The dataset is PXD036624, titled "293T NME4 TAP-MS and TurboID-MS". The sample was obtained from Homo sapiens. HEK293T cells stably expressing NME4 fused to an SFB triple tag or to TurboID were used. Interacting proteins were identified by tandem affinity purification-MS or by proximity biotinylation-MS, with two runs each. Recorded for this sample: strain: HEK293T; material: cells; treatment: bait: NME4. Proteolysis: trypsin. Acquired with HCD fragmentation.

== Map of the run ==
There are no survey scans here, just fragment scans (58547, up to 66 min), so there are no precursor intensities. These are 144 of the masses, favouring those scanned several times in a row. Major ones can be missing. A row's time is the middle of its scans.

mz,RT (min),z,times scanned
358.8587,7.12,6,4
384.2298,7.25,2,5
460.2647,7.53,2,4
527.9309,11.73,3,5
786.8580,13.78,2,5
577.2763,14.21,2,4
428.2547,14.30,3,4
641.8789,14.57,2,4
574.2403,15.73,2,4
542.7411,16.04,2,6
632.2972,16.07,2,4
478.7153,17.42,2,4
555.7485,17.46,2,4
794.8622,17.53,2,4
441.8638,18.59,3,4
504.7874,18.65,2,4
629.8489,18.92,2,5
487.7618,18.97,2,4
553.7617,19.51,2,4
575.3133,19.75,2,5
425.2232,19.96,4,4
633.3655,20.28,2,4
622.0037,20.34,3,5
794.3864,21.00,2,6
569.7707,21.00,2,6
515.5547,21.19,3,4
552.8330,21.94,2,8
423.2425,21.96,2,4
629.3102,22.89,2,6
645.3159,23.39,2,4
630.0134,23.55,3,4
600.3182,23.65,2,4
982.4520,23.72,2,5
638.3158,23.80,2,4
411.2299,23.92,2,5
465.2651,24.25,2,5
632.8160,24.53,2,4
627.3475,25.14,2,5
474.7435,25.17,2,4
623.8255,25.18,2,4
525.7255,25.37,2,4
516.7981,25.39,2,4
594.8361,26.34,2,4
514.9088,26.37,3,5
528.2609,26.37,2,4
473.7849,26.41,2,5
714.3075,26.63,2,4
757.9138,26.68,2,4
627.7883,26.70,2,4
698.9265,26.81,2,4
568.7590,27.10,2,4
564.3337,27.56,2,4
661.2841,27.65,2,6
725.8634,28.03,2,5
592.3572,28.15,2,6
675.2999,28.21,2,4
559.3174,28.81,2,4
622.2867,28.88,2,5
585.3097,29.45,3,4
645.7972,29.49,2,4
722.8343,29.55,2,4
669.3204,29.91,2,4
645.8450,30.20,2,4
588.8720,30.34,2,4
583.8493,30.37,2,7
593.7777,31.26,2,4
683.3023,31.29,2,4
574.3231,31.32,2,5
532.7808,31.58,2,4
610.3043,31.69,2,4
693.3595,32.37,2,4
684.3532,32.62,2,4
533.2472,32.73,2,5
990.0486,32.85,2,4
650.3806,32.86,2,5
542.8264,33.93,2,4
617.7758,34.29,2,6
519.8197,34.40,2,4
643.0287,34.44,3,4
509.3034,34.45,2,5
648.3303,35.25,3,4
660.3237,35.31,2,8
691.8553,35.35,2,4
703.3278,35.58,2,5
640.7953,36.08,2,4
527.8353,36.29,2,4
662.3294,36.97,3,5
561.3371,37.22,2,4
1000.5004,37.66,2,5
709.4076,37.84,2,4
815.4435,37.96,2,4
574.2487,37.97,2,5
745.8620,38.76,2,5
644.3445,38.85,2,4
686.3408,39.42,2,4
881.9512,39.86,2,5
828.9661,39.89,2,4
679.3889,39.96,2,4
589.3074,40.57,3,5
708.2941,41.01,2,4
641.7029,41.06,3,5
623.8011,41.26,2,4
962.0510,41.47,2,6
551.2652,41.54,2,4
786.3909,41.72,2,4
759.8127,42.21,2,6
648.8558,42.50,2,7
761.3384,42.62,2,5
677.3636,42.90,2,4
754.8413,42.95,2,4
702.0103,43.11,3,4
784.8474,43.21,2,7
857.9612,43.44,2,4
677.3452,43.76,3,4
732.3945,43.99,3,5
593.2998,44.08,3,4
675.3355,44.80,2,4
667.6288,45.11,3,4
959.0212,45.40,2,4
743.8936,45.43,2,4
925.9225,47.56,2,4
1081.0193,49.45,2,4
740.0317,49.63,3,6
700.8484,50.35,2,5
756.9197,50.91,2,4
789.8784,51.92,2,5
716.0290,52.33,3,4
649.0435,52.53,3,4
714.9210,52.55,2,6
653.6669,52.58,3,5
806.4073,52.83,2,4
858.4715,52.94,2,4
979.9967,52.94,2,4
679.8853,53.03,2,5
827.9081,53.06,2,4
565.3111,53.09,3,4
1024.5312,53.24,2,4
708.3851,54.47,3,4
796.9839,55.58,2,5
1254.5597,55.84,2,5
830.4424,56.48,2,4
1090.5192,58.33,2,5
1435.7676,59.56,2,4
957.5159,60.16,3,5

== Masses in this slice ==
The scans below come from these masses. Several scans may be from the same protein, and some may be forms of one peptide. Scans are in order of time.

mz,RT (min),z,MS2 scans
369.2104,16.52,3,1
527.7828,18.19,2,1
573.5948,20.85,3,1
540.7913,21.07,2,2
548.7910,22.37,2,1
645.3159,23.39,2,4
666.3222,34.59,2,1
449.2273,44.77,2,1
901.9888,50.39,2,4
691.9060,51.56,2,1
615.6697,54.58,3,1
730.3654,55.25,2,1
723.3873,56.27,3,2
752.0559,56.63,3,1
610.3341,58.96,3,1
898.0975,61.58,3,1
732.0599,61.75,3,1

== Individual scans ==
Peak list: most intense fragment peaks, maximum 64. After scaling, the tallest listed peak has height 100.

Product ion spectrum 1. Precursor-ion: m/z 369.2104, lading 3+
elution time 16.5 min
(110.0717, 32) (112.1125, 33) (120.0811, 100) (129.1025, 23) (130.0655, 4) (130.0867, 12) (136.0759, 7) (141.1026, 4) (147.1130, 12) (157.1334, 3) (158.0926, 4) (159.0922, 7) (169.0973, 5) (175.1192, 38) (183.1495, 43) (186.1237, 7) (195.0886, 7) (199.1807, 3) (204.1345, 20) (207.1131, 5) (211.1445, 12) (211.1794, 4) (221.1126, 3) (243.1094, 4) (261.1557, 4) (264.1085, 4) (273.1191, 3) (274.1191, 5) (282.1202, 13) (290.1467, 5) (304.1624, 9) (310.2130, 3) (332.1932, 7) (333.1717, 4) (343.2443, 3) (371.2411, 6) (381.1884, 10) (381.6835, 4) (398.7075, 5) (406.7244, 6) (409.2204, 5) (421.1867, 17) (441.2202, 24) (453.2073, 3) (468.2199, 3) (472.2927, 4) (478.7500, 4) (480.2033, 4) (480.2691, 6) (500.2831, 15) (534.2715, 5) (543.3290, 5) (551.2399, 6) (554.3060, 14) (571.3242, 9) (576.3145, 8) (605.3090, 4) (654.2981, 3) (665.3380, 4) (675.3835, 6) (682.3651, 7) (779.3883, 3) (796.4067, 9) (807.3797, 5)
Sequence: (+26)-ALVNQLHER (good, 85%); something unlisted (speculative, 15%)
Source protein: Methylcrotonoyl-CoA carboxylase beta chain, mitochondrial (MCCC2, Q9HCC0)
Fragment annotation: 110.0717: imm H | 158.0926: y1-NH3 | 175.1192: y1 | 183.1495: a2 | 211.1445: b2 | 221.1126: y3++ | 304.1624: y2 | 310.2130: b3 | 333.1717: y5-NH3++ | 398.7075: y6++ | 441.2202: y3 | 554.3060: y4 | 665.3380: y5-NH3 | 682.3651: y5 | 779.3883: y6-NH3 | 796.4067: y6

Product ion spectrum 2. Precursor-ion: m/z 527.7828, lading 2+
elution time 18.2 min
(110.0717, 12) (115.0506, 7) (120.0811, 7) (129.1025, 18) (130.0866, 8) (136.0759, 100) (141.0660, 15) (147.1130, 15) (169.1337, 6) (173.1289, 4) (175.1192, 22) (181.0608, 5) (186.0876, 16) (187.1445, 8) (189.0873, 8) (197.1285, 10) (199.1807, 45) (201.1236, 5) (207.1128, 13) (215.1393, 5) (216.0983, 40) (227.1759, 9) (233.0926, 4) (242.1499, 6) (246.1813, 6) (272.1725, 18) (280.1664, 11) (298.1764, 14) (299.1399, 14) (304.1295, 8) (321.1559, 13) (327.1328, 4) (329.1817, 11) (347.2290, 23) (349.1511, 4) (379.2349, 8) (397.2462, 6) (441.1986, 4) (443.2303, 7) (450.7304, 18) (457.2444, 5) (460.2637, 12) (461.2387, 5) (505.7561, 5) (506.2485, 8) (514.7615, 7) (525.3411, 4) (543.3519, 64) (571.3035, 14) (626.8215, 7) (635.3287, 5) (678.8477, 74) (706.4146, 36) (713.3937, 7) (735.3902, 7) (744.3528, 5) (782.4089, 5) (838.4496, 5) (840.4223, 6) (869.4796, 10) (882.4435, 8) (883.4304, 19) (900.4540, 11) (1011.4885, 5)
Sequence: GGAYYPVTVK (firm, 99%)
Source protein: Methylcrotonoyl-CoA carboxylase beta chain, mitochondrial (MCCC2, Q9HCC0)
Fragment annotation: 115.0506: b2 | 129.1025: y1-H2O | 130.0866: y1-NH3 | 136.0759: imm Y | 147.1130: y1 | 186.0876: b3 | 246.1813: y2 | 280.1664: internal-PVT-H2O | 298.1764: internal-PVT | 321.1559: a4 | 347.2290: y3 | 349.1511: b4 | 397.2462: internal-PVTV | 461.2387: internal-YPVT | 525.3411: y5-H2O | 543.3519: y5 | 706.4146: y6 | 869.4796: y7

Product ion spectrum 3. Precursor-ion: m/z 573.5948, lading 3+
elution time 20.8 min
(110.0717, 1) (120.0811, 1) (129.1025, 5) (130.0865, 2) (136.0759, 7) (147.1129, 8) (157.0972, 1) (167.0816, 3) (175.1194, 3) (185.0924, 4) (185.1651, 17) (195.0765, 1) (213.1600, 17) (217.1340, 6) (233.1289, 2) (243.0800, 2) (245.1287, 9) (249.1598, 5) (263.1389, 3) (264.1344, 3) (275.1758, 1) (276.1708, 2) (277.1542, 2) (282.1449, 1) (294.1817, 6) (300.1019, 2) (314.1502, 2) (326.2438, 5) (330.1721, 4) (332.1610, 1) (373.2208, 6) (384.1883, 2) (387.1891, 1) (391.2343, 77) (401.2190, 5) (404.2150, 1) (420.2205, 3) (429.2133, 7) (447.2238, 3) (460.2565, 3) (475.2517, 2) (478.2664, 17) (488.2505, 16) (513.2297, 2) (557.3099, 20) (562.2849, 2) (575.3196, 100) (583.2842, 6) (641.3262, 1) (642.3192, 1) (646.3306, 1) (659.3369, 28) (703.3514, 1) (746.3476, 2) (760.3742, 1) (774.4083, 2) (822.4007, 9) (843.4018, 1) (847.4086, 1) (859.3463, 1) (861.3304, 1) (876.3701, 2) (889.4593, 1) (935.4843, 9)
Sequence: not identified

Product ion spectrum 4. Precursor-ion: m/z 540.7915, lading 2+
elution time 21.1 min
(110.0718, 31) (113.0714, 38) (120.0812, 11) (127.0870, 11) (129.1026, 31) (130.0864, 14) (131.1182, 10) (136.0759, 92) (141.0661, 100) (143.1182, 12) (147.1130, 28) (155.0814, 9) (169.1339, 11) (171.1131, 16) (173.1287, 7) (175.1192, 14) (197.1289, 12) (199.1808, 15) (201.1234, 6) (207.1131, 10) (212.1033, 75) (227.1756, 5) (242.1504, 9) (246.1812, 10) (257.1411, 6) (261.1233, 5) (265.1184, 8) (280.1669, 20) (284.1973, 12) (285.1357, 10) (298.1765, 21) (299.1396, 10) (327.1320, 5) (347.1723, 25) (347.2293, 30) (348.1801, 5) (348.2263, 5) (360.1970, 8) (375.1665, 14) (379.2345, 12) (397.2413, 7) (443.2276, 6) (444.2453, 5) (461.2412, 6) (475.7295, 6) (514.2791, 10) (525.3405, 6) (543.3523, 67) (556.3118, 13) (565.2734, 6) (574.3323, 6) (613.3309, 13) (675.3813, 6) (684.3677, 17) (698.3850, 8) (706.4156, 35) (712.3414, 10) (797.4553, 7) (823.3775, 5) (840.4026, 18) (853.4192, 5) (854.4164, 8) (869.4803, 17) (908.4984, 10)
Against scan 2, the neutral mass is about 26.02 Da heavier. Recurring here: scan 2's y1, y2, y3, y5, y6 and y7. Shifted by that mass: that scan's b2 to 141.0661, b3 to 212.1033, b4 to 375.1665.
Sequence: (+26)-GGAYYPVTVK (good, 90%)
Source protein: Methylcrotonoyl-CoA carboxylase beta chain, mitochondrial (MCCC2, Q9HCC0)
Fragment annotation: 113.0714: a2 | 129.1026: y1-H2O | 130.0864: y1-NH3 | 136.0759: imm Y | 141.0661: b2 | 147.1130: y1 | 169.1339: internal-PV-CO | 173.1287: internal-VT-CO | 197.1289: internal-PV | 201.1234: internal-VT | 212.1033: b3 | 246.1812: y2 | 261.1233: internal-YP | 280.1669: internal-PVT-H2O | 298.1765: internal-PVT | 299.1396: internal-YY-CO | 327.1320: internal-YY | 347.1723: a4 | 347.2293: y3 | 375.1665: b4 | 461.2412: internal-YPVT | 525.3405: y5-H2O | 543.3523: y5 | 706.4156: y6 | 869.4803: y7

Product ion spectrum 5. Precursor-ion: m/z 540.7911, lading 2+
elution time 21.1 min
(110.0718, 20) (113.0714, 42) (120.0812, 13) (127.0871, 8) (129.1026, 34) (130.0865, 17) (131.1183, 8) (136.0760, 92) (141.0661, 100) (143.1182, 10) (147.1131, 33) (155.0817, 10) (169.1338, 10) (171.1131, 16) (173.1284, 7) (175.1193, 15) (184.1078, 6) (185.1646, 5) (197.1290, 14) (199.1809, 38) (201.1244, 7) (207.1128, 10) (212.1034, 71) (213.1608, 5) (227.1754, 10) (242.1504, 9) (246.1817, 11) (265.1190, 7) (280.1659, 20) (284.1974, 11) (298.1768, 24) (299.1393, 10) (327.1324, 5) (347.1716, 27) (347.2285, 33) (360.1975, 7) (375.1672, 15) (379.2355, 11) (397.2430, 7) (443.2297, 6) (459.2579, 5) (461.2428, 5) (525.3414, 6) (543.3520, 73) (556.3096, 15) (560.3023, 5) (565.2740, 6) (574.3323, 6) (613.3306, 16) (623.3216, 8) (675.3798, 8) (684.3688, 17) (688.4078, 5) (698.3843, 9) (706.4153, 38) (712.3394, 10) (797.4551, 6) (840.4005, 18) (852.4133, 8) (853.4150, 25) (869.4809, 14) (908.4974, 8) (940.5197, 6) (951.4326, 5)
Same precursor as scan 4 and at about the same time. Recurring here: that scan's b3, b4, y1, y2, y3, y5, y6 and y7.
Sequence: (+26)-GGAYYPVTVK (good, 90%)
Source protein: Methylcrotonoyl-CoA carboxylase beta chain, mitochondrial (MCCC2, Q9HCC0)
Fragment annotation: 113.0714: a2 | 129.1026: y1-H2O | 130.0865: y1-NH3 | 136.0760: imm Y | 141.0661: b2 | 147.1131: y1 | 169.1338: internal-PV-CO | 173.1284: internal-VT-CO | 184.1078: a3 | 197.1290: internal-PV | 201.1244: internal-VT | 212.1034: b3 | 246.1817: y2 | 280.1659: internal-PVT-H2O | 298.1768: internal-PVT | 299.1393: internal-YY-CO | 327.1324: internal-YY | 347.1716: a4 | 347.2285: y3 | 375.1672: b4 | 397.2430: internal-PVTV | 461.2428: internal-YPVT | 525.3414: y5-H2O | 543.3520: y5 | 688.4078: y6-H2O | 706.4153: y6 | 869.4809: y7 | 940.5197: y8

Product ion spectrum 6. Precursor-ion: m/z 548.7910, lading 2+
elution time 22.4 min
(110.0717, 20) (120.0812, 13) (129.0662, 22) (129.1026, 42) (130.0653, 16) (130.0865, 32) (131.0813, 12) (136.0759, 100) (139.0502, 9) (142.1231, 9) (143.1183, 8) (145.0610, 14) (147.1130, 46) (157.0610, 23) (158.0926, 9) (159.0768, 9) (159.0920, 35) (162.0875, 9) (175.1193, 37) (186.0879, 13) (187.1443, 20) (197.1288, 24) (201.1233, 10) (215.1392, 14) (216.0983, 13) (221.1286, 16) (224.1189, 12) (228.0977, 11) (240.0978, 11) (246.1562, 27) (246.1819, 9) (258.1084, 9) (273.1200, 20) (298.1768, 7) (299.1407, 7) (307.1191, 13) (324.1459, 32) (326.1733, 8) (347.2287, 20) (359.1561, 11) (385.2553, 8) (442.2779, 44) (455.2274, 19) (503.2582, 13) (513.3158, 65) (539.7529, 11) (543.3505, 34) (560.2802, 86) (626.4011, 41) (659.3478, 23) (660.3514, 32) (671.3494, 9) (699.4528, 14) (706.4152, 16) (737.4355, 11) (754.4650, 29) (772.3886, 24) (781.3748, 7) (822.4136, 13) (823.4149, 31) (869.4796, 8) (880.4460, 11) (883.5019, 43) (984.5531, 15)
Relative to scan 2, this peptide measures about 42.02 Da heavier. The peaks in common include scan 2's y1, y2, y3, y5, y6 and y7. Shifted by that mass: scan 2's b2 to 157.0610, b3 to 228.0977.
Sequence: (ac)-GGAYYPVTVK (fair, 70%); something unlisted (speculative, 30%)
Source protein: Methylcrotonoyl-CoA carboxylase beta chain, mitochondrial (MCCC2, Q9HCC0), if the peptide is right
Fragment annotation: 129.0662: a2 | 129.1026: y1-H2O | 130.0865: y1-NH3 | 136.0759: imm Y | 139.0502: b2-H2O | 147.1130: y1 | 157.0610: b2 | 228.0977: b3 | 246.1819: y2 | 298.1768: internal-PVT | 347.2287: y3 | 543.3505: y5 | 706.4152: y6 | 869.4796: y7

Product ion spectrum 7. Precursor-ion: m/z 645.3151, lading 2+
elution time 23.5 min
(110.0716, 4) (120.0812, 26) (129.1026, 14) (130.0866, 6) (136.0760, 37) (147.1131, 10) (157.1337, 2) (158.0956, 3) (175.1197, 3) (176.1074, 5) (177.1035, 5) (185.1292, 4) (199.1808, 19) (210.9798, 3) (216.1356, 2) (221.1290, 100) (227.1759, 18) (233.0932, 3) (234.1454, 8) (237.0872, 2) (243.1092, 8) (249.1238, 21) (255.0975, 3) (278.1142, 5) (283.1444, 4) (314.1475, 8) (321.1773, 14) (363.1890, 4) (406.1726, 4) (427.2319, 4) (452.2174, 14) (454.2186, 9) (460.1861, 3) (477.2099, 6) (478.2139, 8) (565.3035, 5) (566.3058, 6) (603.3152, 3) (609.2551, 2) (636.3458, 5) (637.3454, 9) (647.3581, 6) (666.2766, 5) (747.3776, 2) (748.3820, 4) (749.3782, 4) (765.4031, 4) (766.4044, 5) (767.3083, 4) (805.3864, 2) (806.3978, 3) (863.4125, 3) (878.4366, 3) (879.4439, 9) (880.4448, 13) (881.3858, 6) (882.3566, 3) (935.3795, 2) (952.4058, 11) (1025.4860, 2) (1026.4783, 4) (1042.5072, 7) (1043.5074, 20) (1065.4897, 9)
Sequence: TFYNQAIMSSK (firm, 99%)
Source protein: Methylcrotonoyl-CoA carboxylase beta chain, mitochondrial (MCCC2, Q9HCC0)
Fragment annotation: 120.0812: imm F | 129.1026: y1-H2O | 130.0866: y1-NH3 | 136.0760: imm Y | 147.1131: y1 | 157.1337: internal-AI-CO | 185.1292: internal-AI | 216.1356: y2-H2O | 221.1290: a2 | 234.1454: y2 | 243.1092: internal-NQ | 249.1238: b2 | 278.1142: internal-YN | 314.1475: internal-NQA | 321.1773: y3 | 406.1726: internal-YNQ | 427.2319: internal-NQAI | 452.2174: y4 | 477.2099: internal-YNQA | 565.3035: y5 | 636.3458: y6 | 747.3776: y7-NH3 | 878.4366: y8

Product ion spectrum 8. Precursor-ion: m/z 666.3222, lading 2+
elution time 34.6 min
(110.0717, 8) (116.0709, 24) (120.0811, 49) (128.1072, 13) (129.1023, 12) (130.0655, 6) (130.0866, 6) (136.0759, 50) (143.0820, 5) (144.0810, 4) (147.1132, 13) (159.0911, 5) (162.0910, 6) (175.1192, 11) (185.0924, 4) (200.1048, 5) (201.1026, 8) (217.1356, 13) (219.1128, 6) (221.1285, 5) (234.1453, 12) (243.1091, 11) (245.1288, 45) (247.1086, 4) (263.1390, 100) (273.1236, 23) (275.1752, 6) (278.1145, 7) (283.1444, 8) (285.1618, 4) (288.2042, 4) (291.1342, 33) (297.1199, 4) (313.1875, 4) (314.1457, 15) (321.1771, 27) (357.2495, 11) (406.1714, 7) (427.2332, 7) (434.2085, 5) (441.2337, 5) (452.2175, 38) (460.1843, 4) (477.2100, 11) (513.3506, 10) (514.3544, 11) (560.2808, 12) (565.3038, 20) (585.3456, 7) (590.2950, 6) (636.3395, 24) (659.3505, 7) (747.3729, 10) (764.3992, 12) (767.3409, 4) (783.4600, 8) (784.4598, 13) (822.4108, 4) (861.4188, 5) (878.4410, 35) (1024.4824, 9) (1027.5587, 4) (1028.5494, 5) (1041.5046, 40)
Relative to scan 7, the neutral mass is about 42.01 Da heavier. The peaks in common include scan 7's y1, y2, y3, y4, y5, y6 and y8. Shifted by that mass: that scan's b2 to 291.1342.
Sequence: (ac)-TFYNQAIMSSK (fair, 80%); something unlisted (speculative, 20%)
Source protein: Methylcrotonoyl-CoA carboxylase beta chain, mitochondrial (MCCC2, Q9HCC0), if the peptide is right
Fragment annotation: 116.0709: a1 | 120.0811: imm F | 129.1023: y1-H2O | 130.0866: y1-NH3 | 136.0759: imm Y | 147.1132: y1 | 200.1048: internal-QA | 234.1453: y2 | 243.1091: internal-NQ | 263.1390: a2 | 273.1236: b2-H2O | 278.1145: internal-YN | 291.1342: b2 | 313.1875: internal-QAI | 314.1457: internal-NQA | 321.1771: y3 | 406.1714: internal-YNQ | 427.2332: internal-NQAI | 434.2085: y4-H2O | 452.2175: y4 | 477.2100: internal-YNQA | 565.3038: y5 | 636.3395: y6 | 747.3729: y7-NH3 | 764.3992: y7 | 767.3409: b6 | 861.4188: y8-NH3 | 878.4410: y8 | 1024.4824: y9-NH3 | 1041.5046: y9

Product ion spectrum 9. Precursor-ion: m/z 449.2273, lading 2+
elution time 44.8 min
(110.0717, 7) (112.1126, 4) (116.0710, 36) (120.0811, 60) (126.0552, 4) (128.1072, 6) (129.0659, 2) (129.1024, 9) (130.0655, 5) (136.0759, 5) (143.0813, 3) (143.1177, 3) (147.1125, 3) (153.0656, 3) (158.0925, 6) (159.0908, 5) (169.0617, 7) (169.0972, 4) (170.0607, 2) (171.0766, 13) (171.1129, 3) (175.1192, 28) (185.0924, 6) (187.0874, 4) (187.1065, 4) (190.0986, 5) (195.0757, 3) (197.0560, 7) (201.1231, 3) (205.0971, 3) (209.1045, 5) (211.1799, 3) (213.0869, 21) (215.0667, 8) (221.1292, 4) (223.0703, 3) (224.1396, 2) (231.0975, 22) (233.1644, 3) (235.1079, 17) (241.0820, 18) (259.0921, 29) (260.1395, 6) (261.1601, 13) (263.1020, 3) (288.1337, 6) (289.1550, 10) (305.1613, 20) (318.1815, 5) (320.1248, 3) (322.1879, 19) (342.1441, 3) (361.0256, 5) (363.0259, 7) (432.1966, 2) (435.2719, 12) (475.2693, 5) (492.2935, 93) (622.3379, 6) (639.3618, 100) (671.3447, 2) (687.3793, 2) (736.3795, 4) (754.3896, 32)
Sequence: (ac)-TDFGIFR (good, 90%)
Source protein: Methylcrotonoyl-CoA carboxylase beta chain, mitochondrial (MCCC2, Q9HCC0)
Fragment annotation: 116.0710: a1 | 120.0811: imm F | 143.1177: internal-GI-CO | 158.0925: y1-NH3 | 171.1129: internal-GI | 175.1192: y1 | 205.0971: internal-FG | 231.0975: a2 | 233.1644: internal-IF-CO | 235.1079: internal-DF-CO | 241.0820: b2-H2O | 259.0921: b2 | 261.1601: internal-IF | 263.1020: internal-DF | 305.1613: y2-NH3 | 318.1815: internal-FGI | 320.1248: internal-DFG | 322.1879: y2 | 435.2719: y3 | 475.2693: y4-NH3 | 492.2935: y4 | 622.3379: y5-NH3 | 639.3618: y5 | 736.3795: y6-H2O | 754.3896: y6

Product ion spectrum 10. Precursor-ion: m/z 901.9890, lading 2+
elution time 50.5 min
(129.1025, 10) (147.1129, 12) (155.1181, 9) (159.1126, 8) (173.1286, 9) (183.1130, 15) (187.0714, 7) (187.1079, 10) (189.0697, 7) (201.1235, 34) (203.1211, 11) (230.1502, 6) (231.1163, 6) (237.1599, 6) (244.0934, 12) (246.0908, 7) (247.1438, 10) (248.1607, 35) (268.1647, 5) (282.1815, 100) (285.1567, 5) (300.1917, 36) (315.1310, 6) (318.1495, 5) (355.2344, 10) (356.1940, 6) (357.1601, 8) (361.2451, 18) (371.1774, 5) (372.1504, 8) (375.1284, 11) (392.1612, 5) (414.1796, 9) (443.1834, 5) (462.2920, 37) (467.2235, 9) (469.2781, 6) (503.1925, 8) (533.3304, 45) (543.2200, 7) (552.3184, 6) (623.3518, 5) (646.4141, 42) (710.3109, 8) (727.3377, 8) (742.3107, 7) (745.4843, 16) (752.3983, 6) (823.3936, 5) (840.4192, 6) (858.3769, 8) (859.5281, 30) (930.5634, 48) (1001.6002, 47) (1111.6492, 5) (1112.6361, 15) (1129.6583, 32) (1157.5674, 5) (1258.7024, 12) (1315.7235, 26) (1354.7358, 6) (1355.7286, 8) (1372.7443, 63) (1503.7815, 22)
Sequence: ISVMGGEQAANVLATITK (firm, 99%)
Source protein: Methylcrotonoyl-CoA carboxylase beta chain, mitochondrial (MCCC2, Q9HCC0)
Fragment annotation: 129.1025: y1-H2O | 147.1129: y1 | 159.1126: internal-SV-CO | 173.1286: a2 | 183.1130: b2-H2O | 187.0714: internal-GE | 187.1079: internal-SV | 189.0697: internal-MG | 201.1235: b2 | 203.1211: internal-VM-CO | 230.1502: y2-H2O | 231.1163: internal-VM | 244.0934: internal-GGE | 246.0908: internal-MGG | 248.1607: y2 | 282.1815: b3-H2O | 285.1567: internal-ANV | 300.1917: b3 | 315.1310: internal-GEQ | 318.1495: internal-SVM | 356.1940: internal-AANV | 361.2451: y3 | 372.1504: internal-GGEQ | 462.2920: y4 | 533.3304: y5 | 646.4141: y6 | 745.4843: y7 | 752.3983: y15++ | 859.5281: y8 | 930.5634: y9 | 1001.6002: y10 | 1111.6492: y11-H2O | 1112.6361: y11-NH3 | 1129.6583: y11 | 1157.5674: b12 | 1258.7024: y12 | 1315.7235: y13 | 1354.7358: y14-H2O | 1355.7286: y14-NH3 | 1372.7443: y14 | 1503.7815: y15

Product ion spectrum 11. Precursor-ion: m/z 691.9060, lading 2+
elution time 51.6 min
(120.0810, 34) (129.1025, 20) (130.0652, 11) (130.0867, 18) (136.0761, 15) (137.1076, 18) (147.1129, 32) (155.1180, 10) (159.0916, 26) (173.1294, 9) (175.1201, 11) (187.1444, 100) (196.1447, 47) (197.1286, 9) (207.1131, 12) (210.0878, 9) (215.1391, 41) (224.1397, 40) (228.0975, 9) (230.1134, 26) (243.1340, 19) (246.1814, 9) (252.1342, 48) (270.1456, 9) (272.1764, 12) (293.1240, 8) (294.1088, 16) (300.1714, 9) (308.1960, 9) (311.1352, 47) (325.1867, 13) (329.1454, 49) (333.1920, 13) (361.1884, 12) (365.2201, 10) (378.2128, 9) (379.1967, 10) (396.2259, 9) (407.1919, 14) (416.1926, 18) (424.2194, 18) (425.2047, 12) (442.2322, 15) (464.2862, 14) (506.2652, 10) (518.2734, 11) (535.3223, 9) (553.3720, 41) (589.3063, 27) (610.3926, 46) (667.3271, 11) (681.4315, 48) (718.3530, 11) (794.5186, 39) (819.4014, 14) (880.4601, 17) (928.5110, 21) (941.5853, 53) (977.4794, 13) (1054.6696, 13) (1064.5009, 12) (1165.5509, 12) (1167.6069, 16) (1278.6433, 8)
Sequence: (ac)-QGTIFLAGPPLVK (good, 90%)
Source protein: Methylcrotonoyl-CoA carboxylase beta chain, mitochondrial (MCCC2, Q9HCC0)
Fragment annotation: 120.0810: imm F | 129.1025: y1-H2O | 130.0867: y1-NH3 | 147.1129: y1 | 210.0878: b2-H2O | 228.0975: b2 | 246.1814: y2 | 252.1342: internal-GPP | 308.1960: internal-PPL | 311.1352: b3-H2O | 329.1454: b3 | 365.2201: internal-GPPL | 424.2194: b4-H2O | 425.2047: b4-NH3 | 442.2322: b4 | 553.3720: y5 | 589.3063: b5 | 610.3926: y6 | 681.4315: y7 | 794.5186: y8 | 941.5853: y9 | 1054.6696: y10

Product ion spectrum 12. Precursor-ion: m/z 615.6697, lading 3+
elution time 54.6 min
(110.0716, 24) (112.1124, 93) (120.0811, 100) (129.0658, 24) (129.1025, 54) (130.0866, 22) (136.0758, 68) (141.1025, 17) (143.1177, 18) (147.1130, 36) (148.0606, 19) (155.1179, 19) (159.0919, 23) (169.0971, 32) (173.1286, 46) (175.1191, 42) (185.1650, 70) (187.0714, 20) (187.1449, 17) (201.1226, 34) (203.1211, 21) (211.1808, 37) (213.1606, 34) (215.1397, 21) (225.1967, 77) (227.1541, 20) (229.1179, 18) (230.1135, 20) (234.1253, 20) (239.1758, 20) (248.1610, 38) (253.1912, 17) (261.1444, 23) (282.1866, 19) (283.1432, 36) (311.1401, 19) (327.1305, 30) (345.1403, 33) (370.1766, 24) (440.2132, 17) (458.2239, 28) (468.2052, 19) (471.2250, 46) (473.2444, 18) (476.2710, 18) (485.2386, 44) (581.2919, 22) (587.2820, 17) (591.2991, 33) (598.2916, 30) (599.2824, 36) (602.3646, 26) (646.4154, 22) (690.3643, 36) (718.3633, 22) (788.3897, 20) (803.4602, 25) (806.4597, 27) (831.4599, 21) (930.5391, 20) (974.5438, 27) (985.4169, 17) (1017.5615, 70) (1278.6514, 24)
Sequence: no confident match

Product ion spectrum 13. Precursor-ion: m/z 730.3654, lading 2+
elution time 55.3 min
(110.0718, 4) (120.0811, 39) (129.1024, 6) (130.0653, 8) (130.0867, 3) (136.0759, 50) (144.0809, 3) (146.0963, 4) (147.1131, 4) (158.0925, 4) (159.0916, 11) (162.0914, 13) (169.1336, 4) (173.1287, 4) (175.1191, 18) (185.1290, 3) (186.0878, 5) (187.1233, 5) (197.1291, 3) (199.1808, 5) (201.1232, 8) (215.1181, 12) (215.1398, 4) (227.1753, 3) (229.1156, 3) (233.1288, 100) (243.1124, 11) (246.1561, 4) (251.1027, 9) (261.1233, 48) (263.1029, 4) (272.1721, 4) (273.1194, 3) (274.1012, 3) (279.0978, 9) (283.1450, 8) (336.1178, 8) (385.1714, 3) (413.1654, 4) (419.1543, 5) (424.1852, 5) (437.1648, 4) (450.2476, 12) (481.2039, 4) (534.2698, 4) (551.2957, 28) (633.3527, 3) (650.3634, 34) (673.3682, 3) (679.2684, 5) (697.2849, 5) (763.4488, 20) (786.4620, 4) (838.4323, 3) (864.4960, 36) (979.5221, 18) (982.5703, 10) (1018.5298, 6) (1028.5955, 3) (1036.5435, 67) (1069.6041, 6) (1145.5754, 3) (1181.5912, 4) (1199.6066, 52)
Sequence: (ac)-AFYGDTLVTGFAR (fair, 75%); something unlisted (speculative, 25%)
Source protein: Methylcrotonoyl-CoA carboxylase beta chain, mitochondrial (MCCC2, Q9HCC0), if the peptide is right
Fragment annotation: 120.0811: imm F | 136.0759: imm Y | 158.0925: y1-NH3 | 173.1287: internal-VT-CO | 175.1191: y1 | 197.1291: internal-TL-H2O | 201.1232: internal-VT | 215.1398: internal-TL | 233.1288: a2 | 243.1124: b2-H2O | 246.1561: y2 | 261.1233: b2 | 274.1012: internal-GDT | 336.1178: internal-YGD | 424.1852: b3 | 437.1648: internal-YGDT | 450.2476: y4 | 481.2039: b4 | 534.2698: y5-NH3 | 551.2957: y5 | 650.3634: y6 | 679.2684: b6-H2O | 697.2849: b6 | 763.4488: y7 | 864.4960: y8 | 979.5221: y9 | 1018.5298: y10-H2O | 1036.5435: y10 | 1181.5912: y11-H2O | 1199.6066: y11

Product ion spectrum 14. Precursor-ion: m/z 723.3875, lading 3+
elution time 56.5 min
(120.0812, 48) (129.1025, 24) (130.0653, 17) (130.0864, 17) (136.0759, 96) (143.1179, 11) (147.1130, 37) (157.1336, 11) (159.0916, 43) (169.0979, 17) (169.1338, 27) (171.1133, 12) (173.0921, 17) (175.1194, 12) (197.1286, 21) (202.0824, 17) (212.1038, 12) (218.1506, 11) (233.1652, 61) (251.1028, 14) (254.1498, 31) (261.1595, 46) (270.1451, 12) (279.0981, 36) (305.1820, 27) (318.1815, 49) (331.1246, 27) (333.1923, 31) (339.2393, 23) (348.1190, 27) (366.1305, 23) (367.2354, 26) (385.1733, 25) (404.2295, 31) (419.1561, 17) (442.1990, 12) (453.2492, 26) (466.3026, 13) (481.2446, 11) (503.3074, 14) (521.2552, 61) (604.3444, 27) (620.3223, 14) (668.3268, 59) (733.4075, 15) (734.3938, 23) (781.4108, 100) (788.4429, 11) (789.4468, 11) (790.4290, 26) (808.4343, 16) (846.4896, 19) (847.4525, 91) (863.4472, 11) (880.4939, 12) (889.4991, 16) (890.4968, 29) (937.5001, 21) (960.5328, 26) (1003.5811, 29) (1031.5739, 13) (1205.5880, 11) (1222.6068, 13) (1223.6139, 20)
Sequence: IFGYPVGIVGNNGVLFSESAK (firm, 99%)
Source protein: Methylcrotonoyl-CoA carboxylase beta chain, mitochondrial (MCCC2, Q9HCC0)
Fragment annotation: 120.0812: imm F | 129.1025: y1-H2O | 130.0864: y1-NH3 | 136.0759: imm Y | 143.1179: internal-GI-CO | 147.1130: y1 | 169.1338: internal-PV-CO | 171.1133: internal-GI | 197.1286: internal-PV | 218.1506: y2 | 233.1652: a2 | 254.1498: internal-PVG | 261.1595: b2 | 305.1820: y3 | 318.1815: b3 | 367.2354: internal-PVGI | 453.2492: a4 | 466.3026: internal-PVGIV | 481.2446: b4 | 521.2552: y5 | 668.3268: y6 | 734.3938: b7 | 781.4108: y7 | 863.4472: y8-NH3 | 937.5001: y9 | 1205.5880: y12-NH3 | 1222.6068: y12

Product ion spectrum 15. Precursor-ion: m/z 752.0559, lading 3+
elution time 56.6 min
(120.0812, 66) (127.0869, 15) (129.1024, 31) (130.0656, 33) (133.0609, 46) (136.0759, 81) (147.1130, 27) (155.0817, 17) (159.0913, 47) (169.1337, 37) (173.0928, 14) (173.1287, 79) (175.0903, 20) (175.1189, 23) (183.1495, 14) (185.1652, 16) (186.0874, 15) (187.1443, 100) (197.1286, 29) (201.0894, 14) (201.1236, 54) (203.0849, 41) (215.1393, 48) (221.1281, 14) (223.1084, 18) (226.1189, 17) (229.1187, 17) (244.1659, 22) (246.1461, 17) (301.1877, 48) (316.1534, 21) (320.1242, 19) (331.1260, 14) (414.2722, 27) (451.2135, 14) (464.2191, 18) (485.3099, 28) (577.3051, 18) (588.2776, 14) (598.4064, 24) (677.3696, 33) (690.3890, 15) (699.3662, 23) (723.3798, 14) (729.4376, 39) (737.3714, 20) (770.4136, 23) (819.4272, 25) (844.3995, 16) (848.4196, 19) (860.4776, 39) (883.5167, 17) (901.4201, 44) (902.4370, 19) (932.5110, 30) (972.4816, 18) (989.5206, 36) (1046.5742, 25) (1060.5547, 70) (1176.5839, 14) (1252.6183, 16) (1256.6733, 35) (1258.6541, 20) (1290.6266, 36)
Sequence: MALSGQQQGPPVAEMMLALGPK (firm, 99%)
Source protein: Nondiscriminating glutamyl-tRNA synthetase EARS2, mitochondrial (EARS2, Q5JPH6)
Fragment annotation: 129.1024: y1-H2O | 147.1130: y1 | 175.0903: a2 | 203.0849: b2 | 244.1659: y2 | 301.1877: y3 | 414.2722: y4 | 485.3099: y5 | 588.2776: b6 | 677.3696: y13++ | 729.4376: y7 | 844.3995: b8 | 860.4776: y8 | 901.4201: b9 | 972.4816: y9-NH3 | 989.5206: y9 | 1060.5547: y10 | 1176.5839: b12-H2O | 1256.6733: y12

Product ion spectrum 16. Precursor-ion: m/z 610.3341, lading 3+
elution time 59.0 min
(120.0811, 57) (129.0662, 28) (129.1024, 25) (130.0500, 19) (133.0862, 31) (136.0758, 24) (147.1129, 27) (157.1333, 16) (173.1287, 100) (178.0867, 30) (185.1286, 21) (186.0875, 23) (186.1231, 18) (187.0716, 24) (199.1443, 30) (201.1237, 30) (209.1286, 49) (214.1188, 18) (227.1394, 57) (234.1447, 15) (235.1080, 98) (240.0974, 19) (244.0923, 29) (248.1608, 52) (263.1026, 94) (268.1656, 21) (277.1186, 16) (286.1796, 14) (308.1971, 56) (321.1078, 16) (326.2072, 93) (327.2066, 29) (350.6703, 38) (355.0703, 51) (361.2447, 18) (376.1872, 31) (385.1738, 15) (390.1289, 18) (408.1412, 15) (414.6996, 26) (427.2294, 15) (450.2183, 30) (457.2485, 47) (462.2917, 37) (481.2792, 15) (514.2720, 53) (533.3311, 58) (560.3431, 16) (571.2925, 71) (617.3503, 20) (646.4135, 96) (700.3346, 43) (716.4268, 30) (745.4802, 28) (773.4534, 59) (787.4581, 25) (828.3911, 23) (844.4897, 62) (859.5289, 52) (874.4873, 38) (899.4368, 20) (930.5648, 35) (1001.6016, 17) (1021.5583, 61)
Against scan 10, this peptide measures about 26.02 Da heavier. Recurring here: that scan's y3, y4, y5, y6, y7, y8, y9 and y10. Shifted by that mass: that scan's b2 to 227.1394, b3 to 326.2072.
Sequence: (+26)-ISVMGGEQAANVLATITK (good, 90%)
Source protein: Methylcrotonoyl-CoA carboxylase beta chain, mitochondrial (MCCC2, Q9HCC0)
Fragment annotation: 129.1024: y1-H2O | 147.1129: y1 | 157.1333: internal-LA-CO | 185.1286: internal-LA | 186.0875: internal-AN | 186.1231: internal-NV-CO | 187.0716: internal-GE | 199.1443: a2 | 209.1286: b2-H2O | 214.1188: internal-NV | 227.1394: b2 | 244.0923: internal-GGE | 248.1608: y2 | 308.1971: b3-H2O | 326.2072: b3 | 361.2447: y3 | 457.2485: b4 | 462.2917: y4 | 514.2720: b5 | 533.3311: y5 | 571.2925: b6 | 646.4135: y6 | 700.3346: b7 | 745.4802: y7 | 828.3911: b8 | 859.5289: y8 | 899.4368: b9 | 930.5648: y9 | 1001.6016: y10

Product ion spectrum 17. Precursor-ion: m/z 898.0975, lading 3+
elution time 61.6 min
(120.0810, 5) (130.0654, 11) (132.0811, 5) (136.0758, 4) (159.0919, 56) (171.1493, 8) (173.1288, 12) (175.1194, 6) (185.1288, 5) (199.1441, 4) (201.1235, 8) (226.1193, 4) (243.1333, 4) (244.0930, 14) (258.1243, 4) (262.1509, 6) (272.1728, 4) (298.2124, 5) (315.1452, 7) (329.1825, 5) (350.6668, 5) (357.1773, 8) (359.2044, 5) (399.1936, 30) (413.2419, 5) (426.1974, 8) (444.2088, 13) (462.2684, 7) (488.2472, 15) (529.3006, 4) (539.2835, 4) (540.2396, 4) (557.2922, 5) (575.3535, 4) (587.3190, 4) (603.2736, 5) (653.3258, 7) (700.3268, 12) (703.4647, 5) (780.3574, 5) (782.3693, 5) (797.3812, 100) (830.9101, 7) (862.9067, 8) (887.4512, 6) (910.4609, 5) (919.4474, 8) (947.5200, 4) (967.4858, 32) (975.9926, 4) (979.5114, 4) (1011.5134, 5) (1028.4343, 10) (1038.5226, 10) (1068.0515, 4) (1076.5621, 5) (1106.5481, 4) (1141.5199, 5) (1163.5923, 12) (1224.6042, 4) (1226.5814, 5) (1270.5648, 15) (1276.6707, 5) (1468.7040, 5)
Sequence: VVPGAAENIEDMLEWAGIPPDESPR (good, 90%)
Source protein: Nondiscriminating glutamyl-tRNA synthetase EARS2, mitochondrial (EARS2, Q5JPH6)
Fragment annotation: 159.0919: imm W | 171.1493: a2 | 175.1194: y1 | 199.1441: b2 | 226.1193: internal-PGA | 243.1333: internal-IE | 244.0930: internal-EN | 258.1243: internal-WA | 272.1728: y2 | 315.1452: internal-WAG | 350.6668: y6++ | 357.1773: internal-ENI | 359.2044: y3 | 399.1936: y7++ | 426.1974: internal-PGAAE | 488.2472: y4 | 540.2396: internal-PGAAEN | 603.2736: y5 | 700.3268: y6 | 780.3574: y7-NH3 | 797.3812: y7 | 910.4609: y8 | 967.4858: y9 | 1038.5226: y10 | 1224.6042: y11 | 1226.5814: b12 | 1468.7040: b14
Apparently also in the isolation window: SLQDIIAILGM(ox)DELSEEDKLTVSR (3+), giving 201.1235: b2 | 262.1509: y2 | 329.1825: b3 | 444.2088: b4 | 462.2684: y4 | 557.2922: b5 | 575.3535: y5 | 947.5200: y8 | 1076.5621: y9 | 1163.5923: y10 | 1276.6707: y11

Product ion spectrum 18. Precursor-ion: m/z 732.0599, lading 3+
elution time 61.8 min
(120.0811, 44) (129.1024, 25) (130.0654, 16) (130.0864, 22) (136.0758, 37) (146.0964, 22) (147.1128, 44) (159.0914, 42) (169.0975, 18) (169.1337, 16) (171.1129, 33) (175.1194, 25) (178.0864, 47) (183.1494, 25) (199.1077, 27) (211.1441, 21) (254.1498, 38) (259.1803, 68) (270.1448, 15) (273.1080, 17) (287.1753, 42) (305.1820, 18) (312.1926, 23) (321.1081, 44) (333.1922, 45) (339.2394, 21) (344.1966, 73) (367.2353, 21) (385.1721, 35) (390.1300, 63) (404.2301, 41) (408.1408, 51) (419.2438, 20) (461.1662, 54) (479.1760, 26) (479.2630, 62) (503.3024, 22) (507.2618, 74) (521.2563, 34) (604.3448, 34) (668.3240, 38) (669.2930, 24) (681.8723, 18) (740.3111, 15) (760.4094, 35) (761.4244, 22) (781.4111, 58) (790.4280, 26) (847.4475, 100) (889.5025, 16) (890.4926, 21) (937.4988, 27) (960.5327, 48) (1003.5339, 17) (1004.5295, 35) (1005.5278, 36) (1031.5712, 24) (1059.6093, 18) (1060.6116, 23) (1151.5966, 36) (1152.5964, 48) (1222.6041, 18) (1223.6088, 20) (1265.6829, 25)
Compared with scan 14, this peptide measures about 26.02 Da heavier. The peaks in common include that scan's y1, y3, y5, y6, y7, y9 and y12. Shifted by that mass: that scan's b2 to 287.1753, b3 to 344.1966, b4 to 507.2618, b7 to 760.4094.
Sequence: (+26)-IFGYPVGIVGNNGVLFSESAK (good, 90%)
Source protein: Methylcrotonoyl-CoA carboxylase beta chain, mitochondrial (MCCC2, Q9HCC0)
Fragment annotation: 120.0811: imm F | 129.1024: y1-H2O | 130.0864: y1-NH3 | 136.0758: imm Y | 147.1128: y1 | 254.1498: internal-PVG | 259.1803: a2 | 287.1753: b2 | 305.1820: y3 | 344.1966: b3 | 367.2353: internal-PVGI | 479.2630: a4 | 507.2618: b4 | 521.2563: y5 | 668.3240: y6 | 760.4094: b7 | 781.4111: y7 | 937.4988: y9 | 1222.6041: y12 | 1223.6088: y12 iso1

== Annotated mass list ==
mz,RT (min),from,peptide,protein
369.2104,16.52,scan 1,(+26)-ALVNQLHER,MCCC2
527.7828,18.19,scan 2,GGAYYPVTVK,MCCC2
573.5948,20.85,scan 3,not assigned,-
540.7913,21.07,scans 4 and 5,(+26)-GGAYYPVTVK,MCCC2
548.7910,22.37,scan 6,(ac)-GGAYYPVTVK (uncertain),"MCCC2, if the peptide is right"
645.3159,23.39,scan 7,TFYNQAIMSSK,MCCC2
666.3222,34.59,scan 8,(ac)-TFYNQAIMSSK (uncertain),"MCCC2, if the peptide is right"
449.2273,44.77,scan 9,(ac)-TDFGIFR,MCCC2
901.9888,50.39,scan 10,ISVMGGEQAANVLATITK,MCCC2
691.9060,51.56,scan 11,(ac)-QGTIFLAGPPLVK,MCCC2
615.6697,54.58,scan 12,not assigned,-
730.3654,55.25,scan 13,(ac)-AFYGDTLVTGFAR (uncertain),"MCCC2, if the peptide is right"
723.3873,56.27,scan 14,IFGYPVGIVGNNGVLFSESAK,MCCC2
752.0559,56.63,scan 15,MALSGQQQGPPVAEMMLALGPK,EARS2
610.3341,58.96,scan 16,(+26)-ISVMGGEQAANVLATITK,MCCC2
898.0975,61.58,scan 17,VVPGAAENIEDMLEWAGIPPDESPR,EARS2
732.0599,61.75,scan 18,(+26)-IFGYPVGIVGNNGVLFSESAK,MCCC2

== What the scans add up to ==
- Scans 1, 2, 4, 5, 7, 9, 10, 11, 14, 16 and 18: 7 peptides of Methylcrotonoyl-CoA carboxylase beta chain, mitochondrial (MCCC2, Q9HCC0). These scans cover residues 51-59, 142-151, 194-204, 236-248, 362-382, 470-487 and 556-562 of its 563 residues. Scans 6, 8 and 13 may belong here too.
- Scans 15 and 17: 2 peptides of Nondiscriminating glutamyl-tRNA synthetase EARS2, mitochondrial (EARS2, Q5JPH6). These scans cover residues 83-107 and 490-511 of its 523 residues.